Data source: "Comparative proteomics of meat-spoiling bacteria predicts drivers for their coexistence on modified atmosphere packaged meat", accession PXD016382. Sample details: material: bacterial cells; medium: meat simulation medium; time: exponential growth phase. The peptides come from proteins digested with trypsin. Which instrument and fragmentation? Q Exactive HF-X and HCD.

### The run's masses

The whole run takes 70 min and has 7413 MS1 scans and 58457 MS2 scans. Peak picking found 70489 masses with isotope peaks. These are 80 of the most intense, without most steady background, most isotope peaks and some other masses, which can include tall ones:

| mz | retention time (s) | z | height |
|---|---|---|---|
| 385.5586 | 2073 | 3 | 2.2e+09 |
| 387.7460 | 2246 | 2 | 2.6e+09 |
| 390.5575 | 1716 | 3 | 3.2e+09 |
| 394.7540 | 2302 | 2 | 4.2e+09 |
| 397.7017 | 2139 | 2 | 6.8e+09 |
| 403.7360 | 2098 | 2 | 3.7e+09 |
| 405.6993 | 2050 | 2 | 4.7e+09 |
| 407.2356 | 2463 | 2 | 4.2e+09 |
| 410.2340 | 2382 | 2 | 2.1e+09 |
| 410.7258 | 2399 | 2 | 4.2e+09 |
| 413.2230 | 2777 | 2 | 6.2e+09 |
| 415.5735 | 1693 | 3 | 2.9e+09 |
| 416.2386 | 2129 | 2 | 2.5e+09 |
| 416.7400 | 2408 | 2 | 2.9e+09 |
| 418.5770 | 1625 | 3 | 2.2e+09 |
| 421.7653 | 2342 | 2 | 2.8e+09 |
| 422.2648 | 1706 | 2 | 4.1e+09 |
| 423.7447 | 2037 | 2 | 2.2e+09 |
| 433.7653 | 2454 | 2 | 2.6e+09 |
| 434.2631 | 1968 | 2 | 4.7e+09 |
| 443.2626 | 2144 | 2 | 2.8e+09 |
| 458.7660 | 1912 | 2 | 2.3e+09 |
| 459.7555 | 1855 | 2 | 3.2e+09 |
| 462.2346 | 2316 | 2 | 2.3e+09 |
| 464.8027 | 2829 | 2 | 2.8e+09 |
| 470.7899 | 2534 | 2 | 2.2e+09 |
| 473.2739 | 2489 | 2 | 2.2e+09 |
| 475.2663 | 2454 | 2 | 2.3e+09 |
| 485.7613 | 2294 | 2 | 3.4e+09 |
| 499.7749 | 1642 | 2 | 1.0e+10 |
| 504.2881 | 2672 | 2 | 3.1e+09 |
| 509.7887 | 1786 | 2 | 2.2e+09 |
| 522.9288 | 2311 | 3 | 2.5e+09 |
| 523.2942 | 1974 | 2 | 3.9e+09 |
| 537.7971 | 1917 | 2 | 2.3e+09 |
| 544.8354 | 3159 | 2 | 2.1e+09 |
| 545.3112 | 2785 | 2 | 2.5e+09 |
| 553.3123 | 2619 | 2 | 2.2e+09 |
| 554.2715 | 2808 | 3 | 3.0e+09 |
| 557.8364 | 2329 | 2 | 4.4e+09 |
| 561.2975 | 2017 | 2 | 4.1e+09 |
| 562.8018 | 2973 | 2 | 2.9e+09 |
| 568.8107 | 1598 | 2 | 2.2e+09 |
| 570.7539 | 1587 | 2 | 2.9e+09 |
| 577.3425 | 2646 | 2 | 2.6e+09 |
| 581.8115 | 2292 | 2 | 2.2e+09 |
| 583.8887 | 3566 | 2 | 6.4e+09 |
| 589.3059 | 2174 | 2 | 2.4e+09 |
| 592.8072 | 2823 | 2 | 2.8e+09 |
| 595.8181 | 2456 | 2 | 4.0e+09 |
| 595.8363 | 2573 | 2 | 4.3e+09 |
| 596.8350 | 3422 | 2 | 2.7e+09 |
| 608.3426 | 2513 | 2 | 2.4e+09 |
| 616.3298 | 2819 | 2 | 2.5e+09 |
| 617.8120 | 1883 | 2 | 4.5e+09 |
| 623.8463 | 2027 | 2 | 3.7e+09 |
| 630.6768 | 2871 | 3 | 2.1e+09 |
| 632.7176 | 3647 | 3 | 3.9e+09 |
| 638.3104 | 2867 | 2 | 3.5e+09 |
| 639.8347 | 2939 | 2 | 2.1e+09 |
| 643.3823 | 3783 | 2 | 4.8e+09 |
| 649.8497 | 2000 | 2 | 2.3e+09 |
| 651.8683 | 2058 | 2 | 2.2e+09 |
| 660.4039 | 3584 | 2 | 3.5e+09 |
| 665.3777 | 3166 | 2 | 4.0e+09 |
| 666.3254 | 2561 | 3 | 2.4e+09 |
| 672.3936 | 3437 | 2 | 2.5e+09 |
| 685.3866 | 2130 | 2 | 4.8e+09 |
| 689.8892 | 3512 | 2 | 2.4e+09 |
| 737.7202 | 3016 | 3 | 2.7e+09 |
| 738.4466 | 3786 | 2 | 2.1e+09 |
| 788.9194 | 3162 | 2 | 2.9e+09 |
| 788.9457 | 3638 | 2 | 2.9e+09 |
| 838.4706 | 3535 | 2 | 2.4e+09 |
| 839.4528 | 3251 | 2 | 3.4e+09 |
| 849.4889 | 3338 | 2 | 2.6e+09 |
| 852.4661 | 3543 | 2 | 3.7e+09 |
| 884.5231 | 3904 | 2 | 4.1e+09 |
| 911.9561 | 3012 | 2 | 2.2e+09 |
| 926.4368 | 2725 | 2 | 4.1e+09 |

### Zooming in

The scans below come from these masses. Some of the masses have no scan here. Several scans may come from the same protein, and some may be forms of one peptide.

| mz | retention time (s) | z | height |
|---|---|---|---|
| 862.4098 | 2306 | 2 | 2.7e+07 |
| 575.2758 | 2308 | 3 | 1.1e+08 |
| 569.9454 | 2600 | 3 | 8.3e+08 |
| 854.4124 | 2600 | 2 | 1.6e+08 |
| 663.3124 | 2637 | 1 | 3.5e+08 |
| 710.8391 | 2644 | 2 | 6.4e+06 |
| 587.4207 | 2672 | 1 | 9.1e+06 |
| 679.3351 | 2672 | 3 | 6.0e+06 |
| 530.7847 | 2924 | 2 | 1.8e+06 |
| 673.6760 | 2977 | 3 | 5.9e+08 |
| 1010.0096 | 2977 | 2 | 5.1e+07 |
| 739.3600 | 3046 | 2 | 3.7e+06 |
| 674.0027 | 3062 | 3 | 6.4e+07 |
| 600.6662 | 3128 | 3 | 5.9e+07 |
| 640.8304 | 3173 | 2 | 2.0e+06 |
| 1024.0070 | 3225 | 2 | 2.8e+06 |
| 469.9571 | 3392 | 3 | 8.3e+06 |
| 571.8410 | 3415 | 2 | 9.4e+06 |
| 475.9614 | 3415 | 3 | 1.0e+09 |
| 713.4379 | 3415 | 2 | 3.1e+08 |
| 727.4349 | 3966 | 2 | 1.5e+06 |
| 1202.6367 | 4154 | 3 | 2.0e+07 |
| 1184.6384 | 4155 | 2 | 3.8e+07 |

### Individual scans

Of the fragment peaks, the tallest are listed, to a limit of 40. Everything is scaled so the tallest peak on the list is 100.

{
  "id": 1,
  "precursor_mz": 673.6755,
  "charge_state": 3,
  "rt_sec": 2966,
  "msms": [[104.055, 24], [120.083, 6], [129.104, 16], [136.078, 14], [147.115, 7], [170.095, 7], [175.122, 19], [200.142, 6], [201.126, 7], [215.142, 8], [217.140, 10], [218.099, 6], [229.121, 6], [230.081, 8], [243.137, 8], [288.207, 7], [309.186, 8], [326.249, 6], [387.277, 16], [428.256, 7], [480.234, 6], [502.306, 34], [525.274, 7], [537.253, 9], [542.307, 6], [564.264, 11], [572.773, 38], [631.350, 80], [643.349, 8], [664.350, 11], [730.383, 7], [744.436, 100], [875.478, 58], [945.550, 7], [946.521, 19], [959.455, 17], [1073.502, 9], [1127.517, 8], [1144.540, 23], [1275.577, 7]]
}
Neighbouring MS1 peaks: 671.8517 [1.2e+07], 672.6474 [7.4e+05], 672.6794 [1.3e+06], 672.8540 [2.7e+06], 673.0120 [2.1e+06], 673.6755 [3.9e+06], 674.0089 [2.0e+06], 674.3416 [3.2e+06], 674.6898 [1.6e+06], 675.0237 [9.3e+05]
Interpretation: KADLNTSNDNAMLEDVIR
Posterior probability: 99%
Annotation:
  175.122 y(1)
  288.207 y(2)
  387.277 y(3)
  502.306 y(4)
  631.350 y(5)
  744.436 y(6)
  875.478 y(7)
  946.521 y(8)
  200.142 b(2)
  428.256 b(4)
  643.349 b(6)
  730.383 b(7)
  959.455 b(9)
  480.234 b(9)++
  1073.502 b(10)
  537.253 b(10)++
  1144.540 b(11)
  572.773 b(11)++
  1275.577 b(12)
  525.274 b(5)-NH3
  1127.517 b(11)-NH3
  564.264 b(11)-NH3++
  201.126 internal DL-CO
  215.142 internal LE-CO
  229.121 internal DL
  230.081 internal ND
  243.137 internal LE
  104.055 imm M

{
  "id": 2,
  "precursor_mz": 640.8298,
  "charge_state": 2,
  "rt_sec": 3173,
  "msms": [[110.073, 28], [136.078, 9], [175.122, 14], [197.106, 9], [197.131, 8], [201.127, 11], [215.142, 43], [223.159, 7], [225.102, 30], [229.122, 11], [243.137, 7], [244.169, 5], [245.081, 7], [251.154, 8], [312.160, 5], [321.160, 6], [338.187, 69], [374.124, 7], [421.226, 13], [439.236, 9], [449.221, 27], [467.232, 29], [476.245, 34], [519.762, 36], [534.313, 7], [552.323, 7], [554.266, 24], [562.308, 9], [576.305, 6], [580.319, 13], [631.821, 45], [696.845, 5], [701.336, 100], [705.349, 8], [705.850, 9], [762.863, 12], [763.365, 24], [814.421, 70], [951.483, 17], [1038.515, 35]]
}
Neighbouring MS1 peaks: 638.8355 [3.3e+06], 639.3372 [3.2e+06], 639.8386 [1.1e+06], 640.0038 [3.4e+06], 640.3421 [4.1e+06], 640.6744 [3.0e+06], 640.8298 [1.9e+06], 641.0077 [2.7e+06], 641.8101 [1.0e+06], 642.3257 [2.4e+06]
Interpretation: EISHIFSEYR
Posterior probability: 99%
Annotation:
  175.122 y(1)
  338.187 y(2)
  554.266 y(4)
  701.336 y(5)
  951.483 y(7)
  476.245 y(7)++
  1038.515 y(8)
  519.762 y(8)++
  576.305 y(9)++
  243.137 b(2)
  467.232 b(4)
  580.319 b(5)
  814.421 b(7)
  321.160 y(2)-NH3
  312.160 b(3)-H2O
  449.221 b(4)-H2O
  562.308 b(5)-H2O
  215.142 a(2)
  439.236 a(4)
  552.323 a(5)
  631.821 parent-H2O++
  197.106 internal SH-CO
  201.127 internal IS
  223.159 internal HI-CO
  225.102 internal SH
  251.154 internal HI
  110.073 imm H
  136.078 imm Y

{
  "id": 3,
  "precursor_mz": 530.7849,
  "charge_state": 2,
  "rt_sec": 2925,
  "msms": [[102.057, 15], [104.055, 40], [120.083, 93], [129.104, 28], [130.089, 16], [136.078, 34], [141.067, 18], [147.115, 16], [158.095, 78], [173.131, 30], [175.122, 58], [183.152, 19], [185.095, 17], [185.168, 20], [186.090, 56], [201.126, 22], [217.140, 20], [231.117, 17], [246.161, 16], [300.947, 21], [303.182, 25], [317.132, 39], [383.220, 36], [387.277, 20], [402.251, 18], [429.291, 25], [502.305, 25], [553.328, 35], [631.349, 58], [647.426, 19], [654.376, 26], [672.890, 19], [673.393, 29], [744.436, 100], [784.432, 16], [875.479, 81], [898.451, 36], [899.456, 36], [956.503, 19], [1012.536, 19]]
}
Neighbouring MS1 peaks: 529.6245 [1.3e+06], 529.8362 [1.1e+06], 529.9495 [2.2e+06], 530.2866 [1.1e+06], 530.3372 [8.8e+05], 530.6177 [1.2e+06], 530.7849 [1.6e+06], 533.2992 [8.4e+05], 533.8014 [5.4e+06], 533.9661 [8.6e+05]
Relative to scan 1, this peptide measures about 958.45 Da lighter. Recurring here: that scan's y(1), y(3), y(4), y(5), y(6) and y(7). Moved by the same mass: scan 1's b(11) to 186.090 (b(2) here), b(12) to 317.132 (b(3) here).
Interpretation: NAMLEDVIR
Posterior probability: 99%
Annotation:
  175.122 y(1)
  387.277 y(3)
  502.305 y(4)
  631.349 y(5)
  744.436 y(6)
  875.479 y(7)
  186.090 b(2)
  317.132 b(3)
  158.095 a(2)
  102.057 imm E
  104.055 imm M

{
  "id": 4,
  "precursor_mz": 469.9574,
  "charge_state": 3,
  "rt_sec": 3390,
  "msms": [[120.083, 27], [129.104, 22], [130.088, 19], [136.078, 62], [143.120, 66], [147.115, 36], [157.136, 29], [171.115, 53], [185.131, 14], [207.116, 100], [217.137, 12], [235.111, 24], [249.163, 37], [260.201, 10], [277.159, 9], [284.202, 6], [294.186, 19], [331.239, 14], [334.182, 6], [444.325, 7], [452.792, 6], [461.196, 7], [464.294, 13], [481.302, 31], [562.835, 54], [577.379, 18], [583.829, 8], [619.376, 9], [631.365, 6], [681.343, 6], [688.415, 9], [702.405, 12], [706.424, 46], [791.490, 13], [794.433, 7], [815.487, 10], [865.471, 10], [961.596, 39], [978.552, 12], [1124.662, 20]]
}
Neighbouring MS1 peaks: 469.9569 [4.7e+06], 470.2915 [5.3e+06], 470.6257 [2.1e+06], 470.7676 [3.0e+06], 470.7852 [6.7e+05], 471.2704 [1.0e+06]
Interpretation: VALYGID[Dehydrated]HLIALK
Posterior probability: 85%
Annotation:
  147.115 y(1)
  260.201 y(2)
  331.239 y(3)
  444.325 y(4)
  791.490 y(7)
  452.792 y(8)++
  961.596 y(9)
  481.302 y(9)++
  1124.662 y(10)
  562.835 y(10)++
  619.376 y(11)++
  171.115 b(2)
  284.202 b(3)
  129.104 y(1)-H2O
  130.088 y(1)-NH3
  143.120 a(2)
  157.136 internal AL-CO
  185.131 internal AL
  249.163 internal LY-CO
  277.159 internal LY
  334.182 internal LYG
  136.078 imm Y

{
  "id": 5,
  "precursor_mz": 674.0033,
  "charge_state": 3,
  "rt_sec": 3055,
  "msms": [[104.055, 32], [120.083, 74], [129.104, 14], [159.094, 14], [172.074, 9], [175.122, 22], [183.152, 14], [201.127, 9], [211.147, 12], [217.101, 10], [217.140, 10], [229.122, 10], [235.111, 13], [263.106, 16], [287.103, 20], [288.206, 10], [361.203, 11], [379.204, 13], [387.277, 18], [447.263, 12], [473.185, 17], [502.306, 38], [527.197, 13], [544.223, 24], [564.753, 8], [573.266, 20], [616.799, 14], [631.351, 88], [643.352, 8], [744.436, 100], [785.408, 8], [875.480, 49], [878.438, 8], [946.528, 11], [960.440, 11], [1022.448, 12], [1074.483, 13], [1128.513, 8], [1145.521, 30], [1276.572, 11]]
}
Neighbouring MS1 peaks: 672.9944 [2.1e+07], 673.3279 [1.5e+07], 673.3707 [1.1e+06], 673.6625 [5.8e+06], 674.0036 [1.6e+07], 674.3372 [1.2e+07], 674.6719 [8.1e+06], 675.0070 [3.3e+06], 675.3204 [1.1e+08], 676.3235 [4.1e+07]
Relative to scan 1, this peptide measures about 0.98 Da heavier. Shared peaks include scan 1's b(6), y(1), y(2), y(3), y(4), y(5), y(6) and y(7). Moved by the same mass, divided by the ion's charge: that scan's b(9) to 960.440, b(10) to 1074.483, b(11) to 1145.521, b(11)++ to 573.266, b(12) to 1276.572.
Interpretation: KADLNTSN[Deamidated]DNAMLEDVIR
Posterior probability: 85%
Lower-ranked matches: KADLN[Deamidated]TSNDNAMLEDVIR, 5%
Annotation, taking the likeliest candidate:
  175.122 y(1)
  288.206 y(2)
  387.277 y(3)
  502.306 y(4)
  631.351 y(5)
  744.436 y(6)
  875.480 y(7)
  643.352 b(6)
  960.440 b(9)
  1074.483 b(10)
  1145.521 b(11)
  573.266 b(11)++
  1276.572 b(12)
  564.753 b(11)-NH3++
  201.127 internal DL-CO
  229.122 internal DL
  104.055 imm M

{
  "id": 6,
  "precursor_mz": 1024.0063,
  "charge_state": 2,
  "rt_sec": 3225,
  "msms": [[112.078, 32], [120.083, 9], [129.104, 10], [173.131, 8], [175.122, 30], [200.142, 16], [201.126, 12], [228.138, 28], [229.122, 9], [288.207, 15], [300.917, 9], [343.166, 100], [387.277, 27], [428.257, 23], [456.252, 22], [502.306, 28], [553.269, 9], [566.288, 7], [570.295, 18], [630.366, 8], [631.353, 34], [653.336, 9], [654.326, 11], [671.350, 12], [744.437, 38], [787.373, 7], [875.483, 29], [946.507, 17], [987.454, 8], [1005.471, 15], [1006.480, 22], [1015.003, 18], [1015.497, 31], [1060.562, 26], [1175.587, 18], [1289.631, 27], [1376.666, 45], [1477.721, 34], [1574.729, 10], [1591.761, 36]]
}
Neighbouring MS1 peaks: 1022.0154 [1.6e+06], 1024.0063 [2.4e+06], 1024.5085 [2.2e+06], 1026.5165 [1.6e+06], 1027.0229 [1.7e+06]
Interpretation: K[Formyl]ADLNTSNDNAMLEDVIR
Posterior probability: 45%
Lower-ranked matches: [Formyl]-KADLNTSNDNAMLEDVIR, 40%
Annotation, taking the likeliest candidate:
  175.122 y(1)
  288.207 y(2)
  387.277 y(3)
  502.306 y(4)
  631.353 y(5)
  744.437 y(6)
  875.483 y(7)
  1060.562 y(9)
  1175.587 y(10)
  1289.631 y(11)
  1376.666 y(12)
  1477.721 y(13)
  1591.761 y(14)
  228.138 b(2)
  343.166 b(3)
  456.252 b(4)
  570.295 b(5)
  671.350 b(6)
  987.454 b(9)
  1574.729 y(14)-NH3
  787.373 y(14)-H2O++
  553.269 b(5)-NH3
  653.336 b(6)-H2O
  654.326 b(6)-NH3
  129.104 a(1)
  200.142 a(2)
  428.257 a(4)
  1015.003 parent-H2O++
  1015.497 parent-NH3++
  201.126 internal DL-CO
  229.122 internal DL

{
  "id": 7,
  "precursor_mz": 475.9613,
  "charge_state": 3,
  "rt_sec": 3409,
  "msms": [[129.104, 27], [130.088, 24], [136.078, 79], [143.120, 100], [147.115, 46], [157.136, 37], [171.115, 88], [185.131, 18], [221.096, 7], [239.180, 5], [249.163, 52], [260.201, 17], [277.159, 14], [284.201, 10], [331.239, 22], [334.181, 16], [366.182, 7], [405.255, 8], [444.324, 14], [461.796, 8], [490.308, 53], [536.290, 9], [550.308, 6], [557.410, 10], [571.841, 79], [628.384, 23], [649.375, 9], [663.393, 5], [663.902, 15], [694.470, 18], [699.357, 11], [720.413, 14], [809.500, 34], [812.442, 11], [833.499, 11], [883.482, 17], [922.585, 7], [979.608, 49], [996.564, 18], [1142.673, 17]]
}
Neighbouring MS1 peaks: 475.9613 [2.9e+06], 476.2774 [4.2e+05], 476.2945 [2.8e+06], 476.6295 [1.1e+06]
Relative to scan 4, the neutral mass is about 18.01 Da heavier. Recurring here: that scan's b(2), b(3), y(1), y(2), y(3) and y(4). Shifted by that mass, divided by the ion's charge: that scan's y(7) to 809.500, y(8)++ to 461.796, y(9) to 979.608, y(9)++ to 490.308, y(10) to 1142.673.
Interpretation: VALYGIDHLIALK
Posterior probability: 99%
Annotation:
  147.115 y(1)
  260.201 y(2)
  331.239 y(3)
  444.324 y(4)
  557.410 y(5)
  694.470 y(6)
  809.500 y(7)
  405.255 y(7)++
  922.585 y(8)
  461.796 y(8)++
  979.608 y(9)
  490.308 y(9)++
  1142.673 y(10)
  571.841 y(10)++
  628.384 y(11)++
  663.902 y(12)++
  171.115 b(2)
  284.201 b(3)
  129.104 y(1)-H2O
  130.088 y(1)-NH3
  143.120 a(2)
  157.136 internal AL-CO
  185.131 internal AL
  221.096 internal YG
  249.163 internal LY-CO
  277.159 internal LY
  334.181 internal LYG
  366.182 internal IDH
  136.078 imm Y

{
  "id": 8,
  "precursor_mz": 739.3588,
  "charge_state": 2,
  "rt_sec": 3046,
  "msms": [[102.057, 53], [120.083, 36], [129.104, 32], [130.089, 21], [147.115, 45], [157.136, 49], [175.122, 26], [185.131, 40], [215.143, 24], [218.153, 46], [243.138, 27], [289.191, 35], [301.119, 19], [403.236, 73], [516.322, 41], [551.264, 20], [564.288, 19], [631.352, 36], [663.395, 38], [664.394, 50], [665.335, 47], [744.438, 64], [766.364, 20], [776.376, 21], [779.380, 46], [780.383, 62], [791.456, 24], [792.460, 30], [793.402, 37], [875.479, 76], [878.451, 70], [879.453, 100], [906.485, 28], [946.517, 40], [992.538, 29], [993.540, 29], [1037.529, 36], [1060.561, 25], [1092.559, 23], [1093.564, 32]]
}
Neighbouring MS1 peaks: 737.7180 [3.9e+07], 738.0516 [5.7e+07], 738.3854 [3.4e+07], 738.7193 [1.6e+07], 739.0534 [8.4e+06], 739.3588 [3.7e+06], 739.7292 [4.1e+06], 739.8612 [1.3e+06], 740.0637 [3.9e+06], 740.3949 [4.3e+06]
Against scan 3, the neutral mass is about 417.15 Da heavier. The peaks in common include scan 3's y(1), y(5), y(6) and y(7).
Interpretation: TSNDNAMLEDVIR
Posterior probability: 98%
Annotation:
  175.122 y(1)
  631.352 y(5)
  744.438 y(6)
  875.479 y(7)
  946.517 y(8)
  1060.561 y(9)
  102.057 imm E

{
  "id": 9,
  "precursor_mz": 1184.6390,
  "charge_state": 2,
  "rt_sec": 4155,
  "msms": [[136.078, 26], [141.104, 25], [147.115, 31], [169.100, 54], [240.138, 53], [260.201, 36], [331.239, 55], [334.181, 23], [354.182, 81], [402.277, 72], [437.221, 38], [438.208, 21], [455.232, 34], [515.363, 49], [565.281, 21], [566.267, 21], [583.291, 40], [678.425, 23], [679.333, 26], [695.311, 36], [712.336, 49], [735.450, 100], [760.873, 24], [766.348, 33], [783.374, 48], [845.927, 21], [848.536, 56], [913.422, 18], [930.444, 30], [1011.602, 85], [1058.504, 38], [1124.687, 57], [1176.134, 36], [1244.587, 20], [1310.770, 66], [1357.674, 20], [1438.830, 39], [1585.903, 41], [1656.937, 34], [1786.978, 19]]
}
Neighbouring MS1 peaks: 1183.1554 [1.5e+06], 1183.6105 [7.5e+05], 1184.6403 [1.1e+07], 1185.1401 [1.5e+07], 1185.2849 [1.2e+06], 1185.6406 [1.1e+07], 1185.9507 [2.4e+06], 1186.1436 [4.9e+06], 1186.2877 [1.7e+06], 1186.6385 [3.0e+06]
Interpretation: PAANTQEAFQWLYLGYLAAIK
Posterior probability: 99%
Annotation:
  147.115 y(1)
  260.201 y(2)
  331.239 y(3)
  402.277 y(4)
  515.363 y(5)
  678.425 y(6)
  735.450 y(7)
  848.536 y(8)
  1011.602 y(9)
  1124.687 y(10)
  1310.770 y(11)
  1438.830 y(12)
  1585.903 y(13)
  1656.937 y(14)
  169.100 b(2)
  240.138 b(3)
  354.182 b(4)
  455.232 b(5)
  583.291 b(6)
  712.336 b(7)
  783.374 b(8)
  930.444 b(9)
  1058.504 b(10)
  1244.587 b(11)
  1357.674 b(12)
  437.221 b(5)-H2O
  438.208 b(5)-NH3
  565.281 b(6)-H2O
  566.267 b(6)-NH3
  695.311 b(7)-NH3
  766.348 b(8)-NH3
  913.422 b(9)-NH3
  141.104 a(2)
  1176.134 parent-NH3++
  334.181 internal YLG
  136.078 imm Y

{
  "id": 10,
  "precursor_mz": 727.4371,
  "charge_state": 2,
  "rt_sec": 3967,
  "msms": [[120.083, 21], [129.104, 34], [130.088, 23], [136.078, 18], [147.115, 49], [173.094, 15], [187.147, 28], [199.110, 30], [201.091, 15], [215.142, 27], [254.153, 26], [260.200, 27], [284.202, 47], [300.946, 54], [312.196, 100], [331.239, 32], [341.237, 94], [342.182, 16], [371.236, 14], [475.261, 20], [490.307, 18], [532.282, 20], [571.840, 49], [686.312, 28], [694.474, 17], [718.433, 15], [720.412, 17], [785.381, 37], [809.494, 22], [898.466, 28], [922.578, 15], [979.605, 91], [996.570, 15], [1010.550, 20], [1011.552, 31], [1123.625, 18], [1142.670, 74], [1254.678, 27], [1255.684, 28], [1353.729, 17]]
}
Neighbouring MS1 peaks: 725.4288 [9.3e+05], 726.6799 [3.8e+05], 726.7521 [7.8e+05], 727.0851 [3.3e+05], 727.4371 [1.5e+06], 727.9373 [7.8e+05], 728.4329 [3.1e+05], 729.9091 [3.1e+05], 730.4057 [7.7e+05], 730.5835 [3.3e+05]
Relative to scan 7, the neutral mass is about 28.00 Da heavier. The peaks in common include scan 7's y(3), y(6), y(7), y(8), y(9), y(9)++, y(10) and y(10)++. Moved by the same mass: that scan's b(2) to 199.110, b(3) to 312.196.
Interpretation: [Formyl]-VALYGIDHLIALK
Posterior probability: 90%
Annotation:
  147.115 y(1)
  260.200 y(2)
  331.239 y(3)
  694.474 y(6)
  809.494 y(7)
  922.578 y(8)
  979.605 y(9)
  490.307 y(9)++
  1142.670 y(10)
  571.840 y(10)++
  199.110 b(2)
  312.196 b(3)
  475.261 b(4)
  532.282 b(5)
  1010.550 b(9)
  1123.625 b(10)
  129.104 y(1)-H2O
  130.088 y(1)-NH3
  284.202 a(3)
  718.433 parent-H2O++
  136.078 imm Y

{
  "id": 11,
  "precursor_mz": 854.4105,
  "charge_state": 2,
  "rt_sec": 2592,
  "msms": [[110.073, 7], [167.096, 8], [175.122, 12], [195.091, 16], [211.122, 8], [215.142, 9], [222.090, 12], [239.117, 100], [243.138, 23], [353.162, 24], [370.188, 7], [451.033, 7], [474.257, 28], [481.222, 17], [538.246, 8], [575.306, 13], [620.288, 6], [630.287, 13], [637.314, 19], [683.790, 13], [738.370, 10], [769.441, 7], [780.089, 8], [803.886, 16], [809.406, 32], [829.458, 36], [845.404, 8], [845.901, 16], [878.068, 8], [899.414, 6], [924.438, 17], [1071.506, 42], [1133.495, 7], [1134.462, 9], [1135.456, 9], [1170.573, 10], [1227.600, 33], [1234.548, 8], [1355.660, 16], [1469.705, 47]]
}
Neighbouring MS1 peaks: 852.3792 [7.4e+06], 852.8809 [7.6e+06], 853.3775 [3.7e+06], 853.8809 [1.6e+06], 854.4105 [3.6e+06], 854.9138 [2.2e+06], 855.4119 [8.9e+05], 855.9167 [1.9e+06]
Interpretation: THNQGVFDAYTPAMR
Posterior probability: 99%
Annotation:
  175.122 y(1)
  474.257 y(4)
  575.306 y(5)
  738.370 y(6)
  809.406 y(7)
  924.438 y(8)
  1071.506 y(9)
  1170.573 y(10)
  1227.600 y(11)
  1355.660 y(12)
  1469.705 y(13)
  803.886 y(14)++
  239.117 b(2)
  353.162 b(3)
  481.222 b(4)
  538.246 b(5)
  637.314 b(6)
  899.414 b(8)
  620.288 b(6)-NH3
  211.122 a(2)
  845.404 parent-H2O++
  845.901 parent-NH3++
  110.073 imm H

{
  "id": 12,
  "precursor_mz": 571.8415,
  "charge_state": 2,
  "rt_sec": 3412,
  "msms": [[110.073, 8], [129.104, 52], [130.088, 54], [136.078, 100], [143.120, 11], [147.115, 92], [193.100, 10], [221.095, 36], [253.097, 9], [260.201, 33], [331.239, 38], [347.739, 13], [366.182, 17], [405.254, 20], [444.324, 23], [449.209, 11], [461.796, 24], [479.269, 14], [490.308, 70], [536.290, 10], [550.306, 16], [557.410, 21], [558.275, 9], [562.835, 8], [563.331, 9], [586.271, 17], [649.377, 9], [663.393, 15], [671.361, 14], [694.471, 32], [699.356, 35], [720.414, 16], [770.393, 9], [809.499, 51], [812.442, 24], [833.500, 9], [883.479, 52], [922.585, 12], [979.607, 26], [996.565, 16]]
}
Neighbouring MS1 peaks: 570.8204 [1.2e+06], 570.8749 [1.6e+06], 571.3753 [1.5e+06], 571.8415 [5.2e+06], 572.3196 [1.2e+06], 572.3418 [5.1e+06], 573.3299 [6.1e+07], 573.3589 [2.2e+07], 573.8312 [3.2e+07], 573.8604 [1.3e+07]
Compared with scan 7, this peptide measures about 283.19 Da lighter. The two peak together, so the shorter may have broken off the longer in the ion source. Shared peaks include that scan's y(5), y(6), y(7), y(7)++, y(8), y(8)++, y(9) and y(9)++.
Interpretation: YGIDHLIALK
Posterior probability: 99%
Annotation:
  147.115 y(1)
  260.201 y(2)
  331.239 y(3)
  444.324 y(4)
  557.410 y(5)
  694.471 y(6)
  347.739 y(6)++
  809.499 y(7)
  405.254 y(7)++
  922.585 y(8)
  461.796 y(8)++
  979.607 y(9)
  490.308 y(9)++
  221.095 b(2)
  449.209 b(4)
  586.271 b(5)
  699.356 b(6)
  812.442 b(7)
  883.479 b(8)
  996.565 b(9)
  129.104 y(1)-H2O
  130.088 y(1)-NH3
  193.100 a(2)
  558.275 a(5)
  671.361 a(6)
  562.835 parent-H2O++
  563.331 parent-NH3++
  253.097 internal DH
  366.182 internal IDH
  479.269 internal IDHL
  110.073 imm H
  136.078 imm Y

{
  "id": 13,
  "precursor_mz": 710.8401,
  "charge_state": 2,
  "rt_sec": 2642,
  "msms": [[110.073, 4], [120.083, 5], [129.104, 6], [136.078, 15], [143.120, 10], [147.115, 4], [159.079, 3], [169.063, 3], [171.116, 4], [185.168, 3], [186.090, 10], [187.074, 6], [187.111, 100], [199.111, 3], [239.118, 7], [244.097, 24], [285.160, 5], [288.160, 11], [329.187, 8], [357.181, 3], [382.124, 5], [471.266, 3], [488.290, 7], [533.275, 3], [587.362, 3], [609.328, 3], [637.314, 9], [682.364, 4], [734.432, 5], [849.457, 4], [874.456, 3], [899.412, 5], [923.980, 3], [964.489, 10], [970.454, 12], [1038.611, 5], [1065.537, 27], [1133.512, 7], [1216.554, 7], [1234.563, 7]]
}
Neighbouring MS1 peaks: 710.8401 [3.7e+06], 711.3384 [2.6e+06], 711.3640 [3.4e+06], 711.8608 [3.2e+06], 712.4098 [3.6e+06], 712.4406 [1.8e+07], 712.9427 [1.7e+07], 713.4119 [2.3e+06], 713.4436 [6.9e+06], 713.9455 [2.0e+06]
Against scan 11, the neutral mass is about 287.14 Da lighter. Shared peaks include that scan's b(2), b(6) and b(8). Shifted by that mass: scan 11's y(4) to 187.111 (y(2) here), y(5) to 288.160 (y(3) here).
Interpretation: THNQGVFDAYTPA
Posterior probability: 99%
Annotation:
  187.111 y(2)
  288.160 y(3)
  239.118 b(2)
  637.314 b(6)
  899.412 b(8)
  970.454 b(9)
  1133.512 b(10)
  1234.563 b(11)
  1216.554 b(11)-H2O
  159.079 internal DA-CO
  171.116 internal TP-CO
  186.090 internal QG
  187.074 internal DA
  199.111 internal TP
  285.160 internal QGV
  110.073 imm H
  120.083 imm F
  136.078 imm Y

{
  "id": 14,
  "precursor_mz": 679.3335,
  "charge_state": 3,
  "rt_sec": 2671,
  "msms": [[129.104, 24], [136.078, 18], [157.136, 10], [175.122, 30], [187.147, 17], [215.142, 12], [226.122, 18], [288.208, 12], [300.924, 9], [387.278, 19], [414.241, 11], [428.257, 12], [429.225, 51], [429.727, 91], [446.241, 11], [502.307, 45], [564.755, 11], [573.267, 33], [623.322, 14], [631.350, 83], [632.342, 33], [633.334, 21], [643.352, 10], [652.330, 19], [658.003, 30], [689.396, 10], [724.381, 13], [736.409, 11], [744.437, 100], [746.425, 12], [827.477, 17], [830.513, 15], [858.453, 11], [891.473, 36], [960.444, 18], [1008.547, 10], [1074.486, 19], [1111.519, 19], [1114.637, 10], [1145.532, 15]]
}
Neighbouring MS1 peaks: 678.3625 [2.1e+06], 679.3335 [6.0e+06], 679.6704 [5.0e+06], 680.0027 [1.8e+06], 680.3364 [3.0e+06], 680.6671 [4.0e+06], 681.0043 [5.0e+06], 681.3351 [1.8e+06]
Relative to scan 5, the neutral mass is about 15.99 Da heavier. The peaks in common include scan 5's b(11), b(11)++, y(1), y(2), y(3), y(4), y(5) and y(6). Shifted by that mass: that scan's y(7) to 891.473.
Interpretation: KADLNTSN[Deamidated]DNAM[Oxidation]LEDVIR
Posterior probability: 85%
Lower-ranked matches: KADLN[Deamidated]TSNDNAM[Oxidation]LEDVIR, 5%
Annotation, taking the likeliest candidate:
  175.122 y(1)
  288.208 y(2)
  387.278 y(3)
  502.307 y(4)
  631.350 y(5)
  744.437 y(6)
  891.473 y(7)
  446.241 y(7)++
  428.257 b(4)
  643.352 b(6)
  960.444 b(9)
  1074.486 b(10)
  1145.532 b(11)
  573.267 b(11)++
  827.477 y(7)-CH4SO
  414.241 y(7)-CH4SO++
  564.755 b(11)-NH3++
  658.003 parent-CH4SO+++

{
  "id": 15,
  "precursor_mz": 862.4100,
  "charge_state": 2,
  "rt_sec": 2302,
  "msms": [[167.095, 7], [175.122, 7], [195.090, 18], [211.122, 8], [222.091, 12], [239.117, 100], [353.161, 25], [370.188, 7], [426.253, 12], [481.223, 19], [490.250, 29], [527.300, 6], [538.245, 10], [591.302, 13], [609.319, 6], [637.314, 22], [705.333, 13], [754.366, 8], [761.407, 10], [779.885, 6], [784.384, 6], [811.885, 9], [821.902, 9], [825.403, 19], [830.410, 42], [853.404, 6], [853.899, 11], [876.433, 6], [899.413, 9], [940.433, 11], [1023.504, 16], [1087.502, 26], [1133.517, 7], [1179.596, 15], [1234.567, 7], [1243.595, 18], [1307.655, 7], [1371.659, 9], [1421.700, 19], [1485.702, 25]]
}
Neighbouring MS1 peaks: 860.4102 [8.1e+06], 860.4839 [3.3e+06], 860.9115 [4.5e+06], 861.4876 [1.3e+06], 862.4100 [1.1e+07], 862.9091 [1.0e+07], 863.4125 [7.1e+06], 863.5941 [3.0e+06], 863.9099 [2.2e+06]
Relative to scan 11, this peptide measures about 16.00 Da heavier. The peaks in common include scan 11's b(2), b(3), b(4), b(5), b(6), b(8) and y(1). Shifted by that mass: scan 11's y(4) to 490.250, y(5) to 591.302, y(6) to 754.366, y(7) to 825.403, y(8) to 940.433.
Interpretation: THNQGVFDAYTPAM[Oxidation]R
Posterior probability: 99%
Annotation:
  175.122 y(1)
  490.250 y(4)
  591.302 y(5)
  754.366 y(6)
  825.403 y(7)
  940.433 y(8)
  1087.502 y(9)
  1243.595 y(11)
  1371.659 y(12)
  1485.702 y(13)
  811.885 y(14)++
  239.117 b(2)
  353.161 b(3)
  481.223 b(4)
  538.245 b(5)
  637.314 b(6)
  784.384 b(7)
  899.413 b(8)
  1133.517 b(10)
  1234.567 b(11)
  426.253 y(4)-CH4SO
  527.300 y(5)-CH4SO
  761.407 y(7)-CH4SO
  876.433 y(8)-CH4SO
  1023.504 y(9)-CH4SO
  1179.596 y(11)-CH4SO
  1307.655 y(12)-CH4SO
  1421.700 y(13)-CH4SO
  779.885 y(14)-CH4SO++
  211.122 a(2)
  609.319 a(6)
  830.410 parent-CH4SO++
  853.404 parent-H2O++
  853.899 parent-NH3++

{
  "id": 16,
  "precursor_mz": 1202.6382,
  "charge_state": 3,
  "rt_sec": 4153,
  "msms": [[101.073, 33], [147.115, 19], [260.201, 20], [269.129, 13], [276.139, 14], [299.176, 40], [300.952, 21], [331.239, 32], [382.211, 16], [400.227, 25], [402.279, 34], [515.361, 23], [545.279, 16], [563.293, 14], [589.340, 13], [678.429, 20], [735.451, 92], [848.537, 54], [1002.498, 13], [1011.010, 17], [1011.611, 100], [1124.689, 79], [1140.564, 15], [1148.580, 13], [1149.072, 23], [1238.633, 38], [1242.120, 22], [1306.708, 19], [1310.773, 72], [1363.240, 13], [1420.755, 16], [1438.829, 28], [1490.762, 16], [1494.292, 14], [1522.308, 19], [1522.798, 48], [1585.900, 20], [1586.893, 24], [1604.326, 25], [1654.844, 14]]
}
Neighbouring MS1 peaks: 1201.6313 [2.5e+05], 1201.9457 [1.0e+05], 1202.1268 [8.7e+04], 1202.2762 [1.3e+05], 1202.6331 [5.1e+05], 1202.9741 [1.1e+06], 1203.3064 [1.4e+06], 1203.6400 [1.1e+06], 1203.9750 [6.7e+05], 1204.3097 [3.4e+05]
Compared with scan 9, this peptide measures about 1237.63 Da heavier. The peaks in common include that scan's y(6), y(7), y(8), y(9), y(10), y(11), y(12) and y(13).
Interpretation: LGQTYGFDISRPAANTQEAFQWLYLGYLAAIK
Posterior probability: 99%
Annotation:
  147.115 y(1)
  260.201 y(2)
  331.239 y(3)
  402.279 y(4)
  515.361 y(5)
  678.429 y(6)
  735.451 y(7)
  848.537 y(8)
  1011.611 y(9)
  1124.689 y(10)
  1310.773 y(11)
  1438.829 y(12)
  1585.900 y(13)
  1522.308 y(27)++
  299.176 b(3)
  400.227 b(4)
  563.293 b(5)
  1238.633 b(11)
  1011.010 b(19)++
  1148.580 b(21)++
  382.211 b(4)-H2O
  545.279 b(5)-H2O
  1002.498 b(19)-NH3++
  276.139 internal FQ
  101.073 imm Q
  1149.072 b(21)++ 13C
  1522.798 y(27)++ 13C
  1586.893 y(13) 13C

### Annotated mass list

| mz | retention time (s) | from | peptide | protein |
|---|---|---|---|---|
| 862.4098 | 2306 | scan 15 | THNQGVFDAYTPAM[Oxidation]R | pflB |
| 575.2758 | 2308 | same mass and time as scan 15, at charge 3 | THNQGVFDAYTPAM[Oxidation]R | pflB |
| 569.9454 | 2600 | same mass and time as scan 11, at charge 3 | THNQGVFDAYTPAMR | pflB |
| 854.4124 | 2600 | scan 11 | THNQGVFDAYTPAMR | pflB |
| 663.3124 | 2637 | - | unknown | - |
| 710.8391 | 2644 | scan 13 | THNQGVFDAYTPA | pflB |
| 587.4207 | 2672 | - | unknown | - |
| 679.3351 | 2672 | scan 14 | KADLNTSN[Deamidated]DNAM[Oxidation]LEDVIR (site uncertain) | pflB |
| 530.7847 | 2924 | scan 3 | NAMLEDVIR | pflB |
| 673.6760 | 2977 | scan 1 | KADLNTSNDNAMLEDVIR | pflB |
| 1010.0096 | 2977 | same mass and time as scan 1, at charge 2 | KADLNTSNDNAMLEDVIR | pflB |
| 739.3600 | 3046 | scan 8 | TSNDNAMLEDVIR | pflB |
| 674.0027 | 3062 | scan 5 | KADLNTSN[Deamidated]DNAMLEDVIR (site uncertain) | pflB |
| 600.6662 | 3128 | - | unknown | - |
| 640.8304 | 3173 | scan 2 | EISHIFSEYR | pflB |
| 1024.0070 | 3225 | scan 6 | K[Formyl]ADLNTSNDNAMLEDVIR (site uncertain) | pflB |
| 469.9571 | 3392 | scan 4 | VALYGID[Dehydrated]HLIALK | pflB |
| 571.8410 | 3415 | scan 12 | YGIDHLIALK | pflB |
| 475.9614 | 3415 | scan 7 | VALYGIDHLIALK | pflB |
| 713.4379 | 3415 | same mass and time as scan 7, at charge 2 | VALYGIDHLIALK | pflB |
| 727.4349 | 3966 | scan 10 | [Formyl]-VALYGIDHLIALK | pflB |
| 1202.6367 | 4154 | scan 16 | LGQTYGFDISRPAANTQEAFQWLYLGYLAAIK | pflB |
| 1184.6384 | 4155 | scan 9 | PAANTQEAFQWLYLGYLAAIK | pflB |

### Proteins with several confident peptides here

- Scans 1, 2, 3, 4, 5, 6, 7, 8, 9, 10, 11, 12, 13, 14, 15 and 16: 10 peptides of Formate acetyltransferase (pflB, A0A2X0QM41). These scans cover residues 138-147, 149-163, 190-220 and 238-269 of its 755 residues.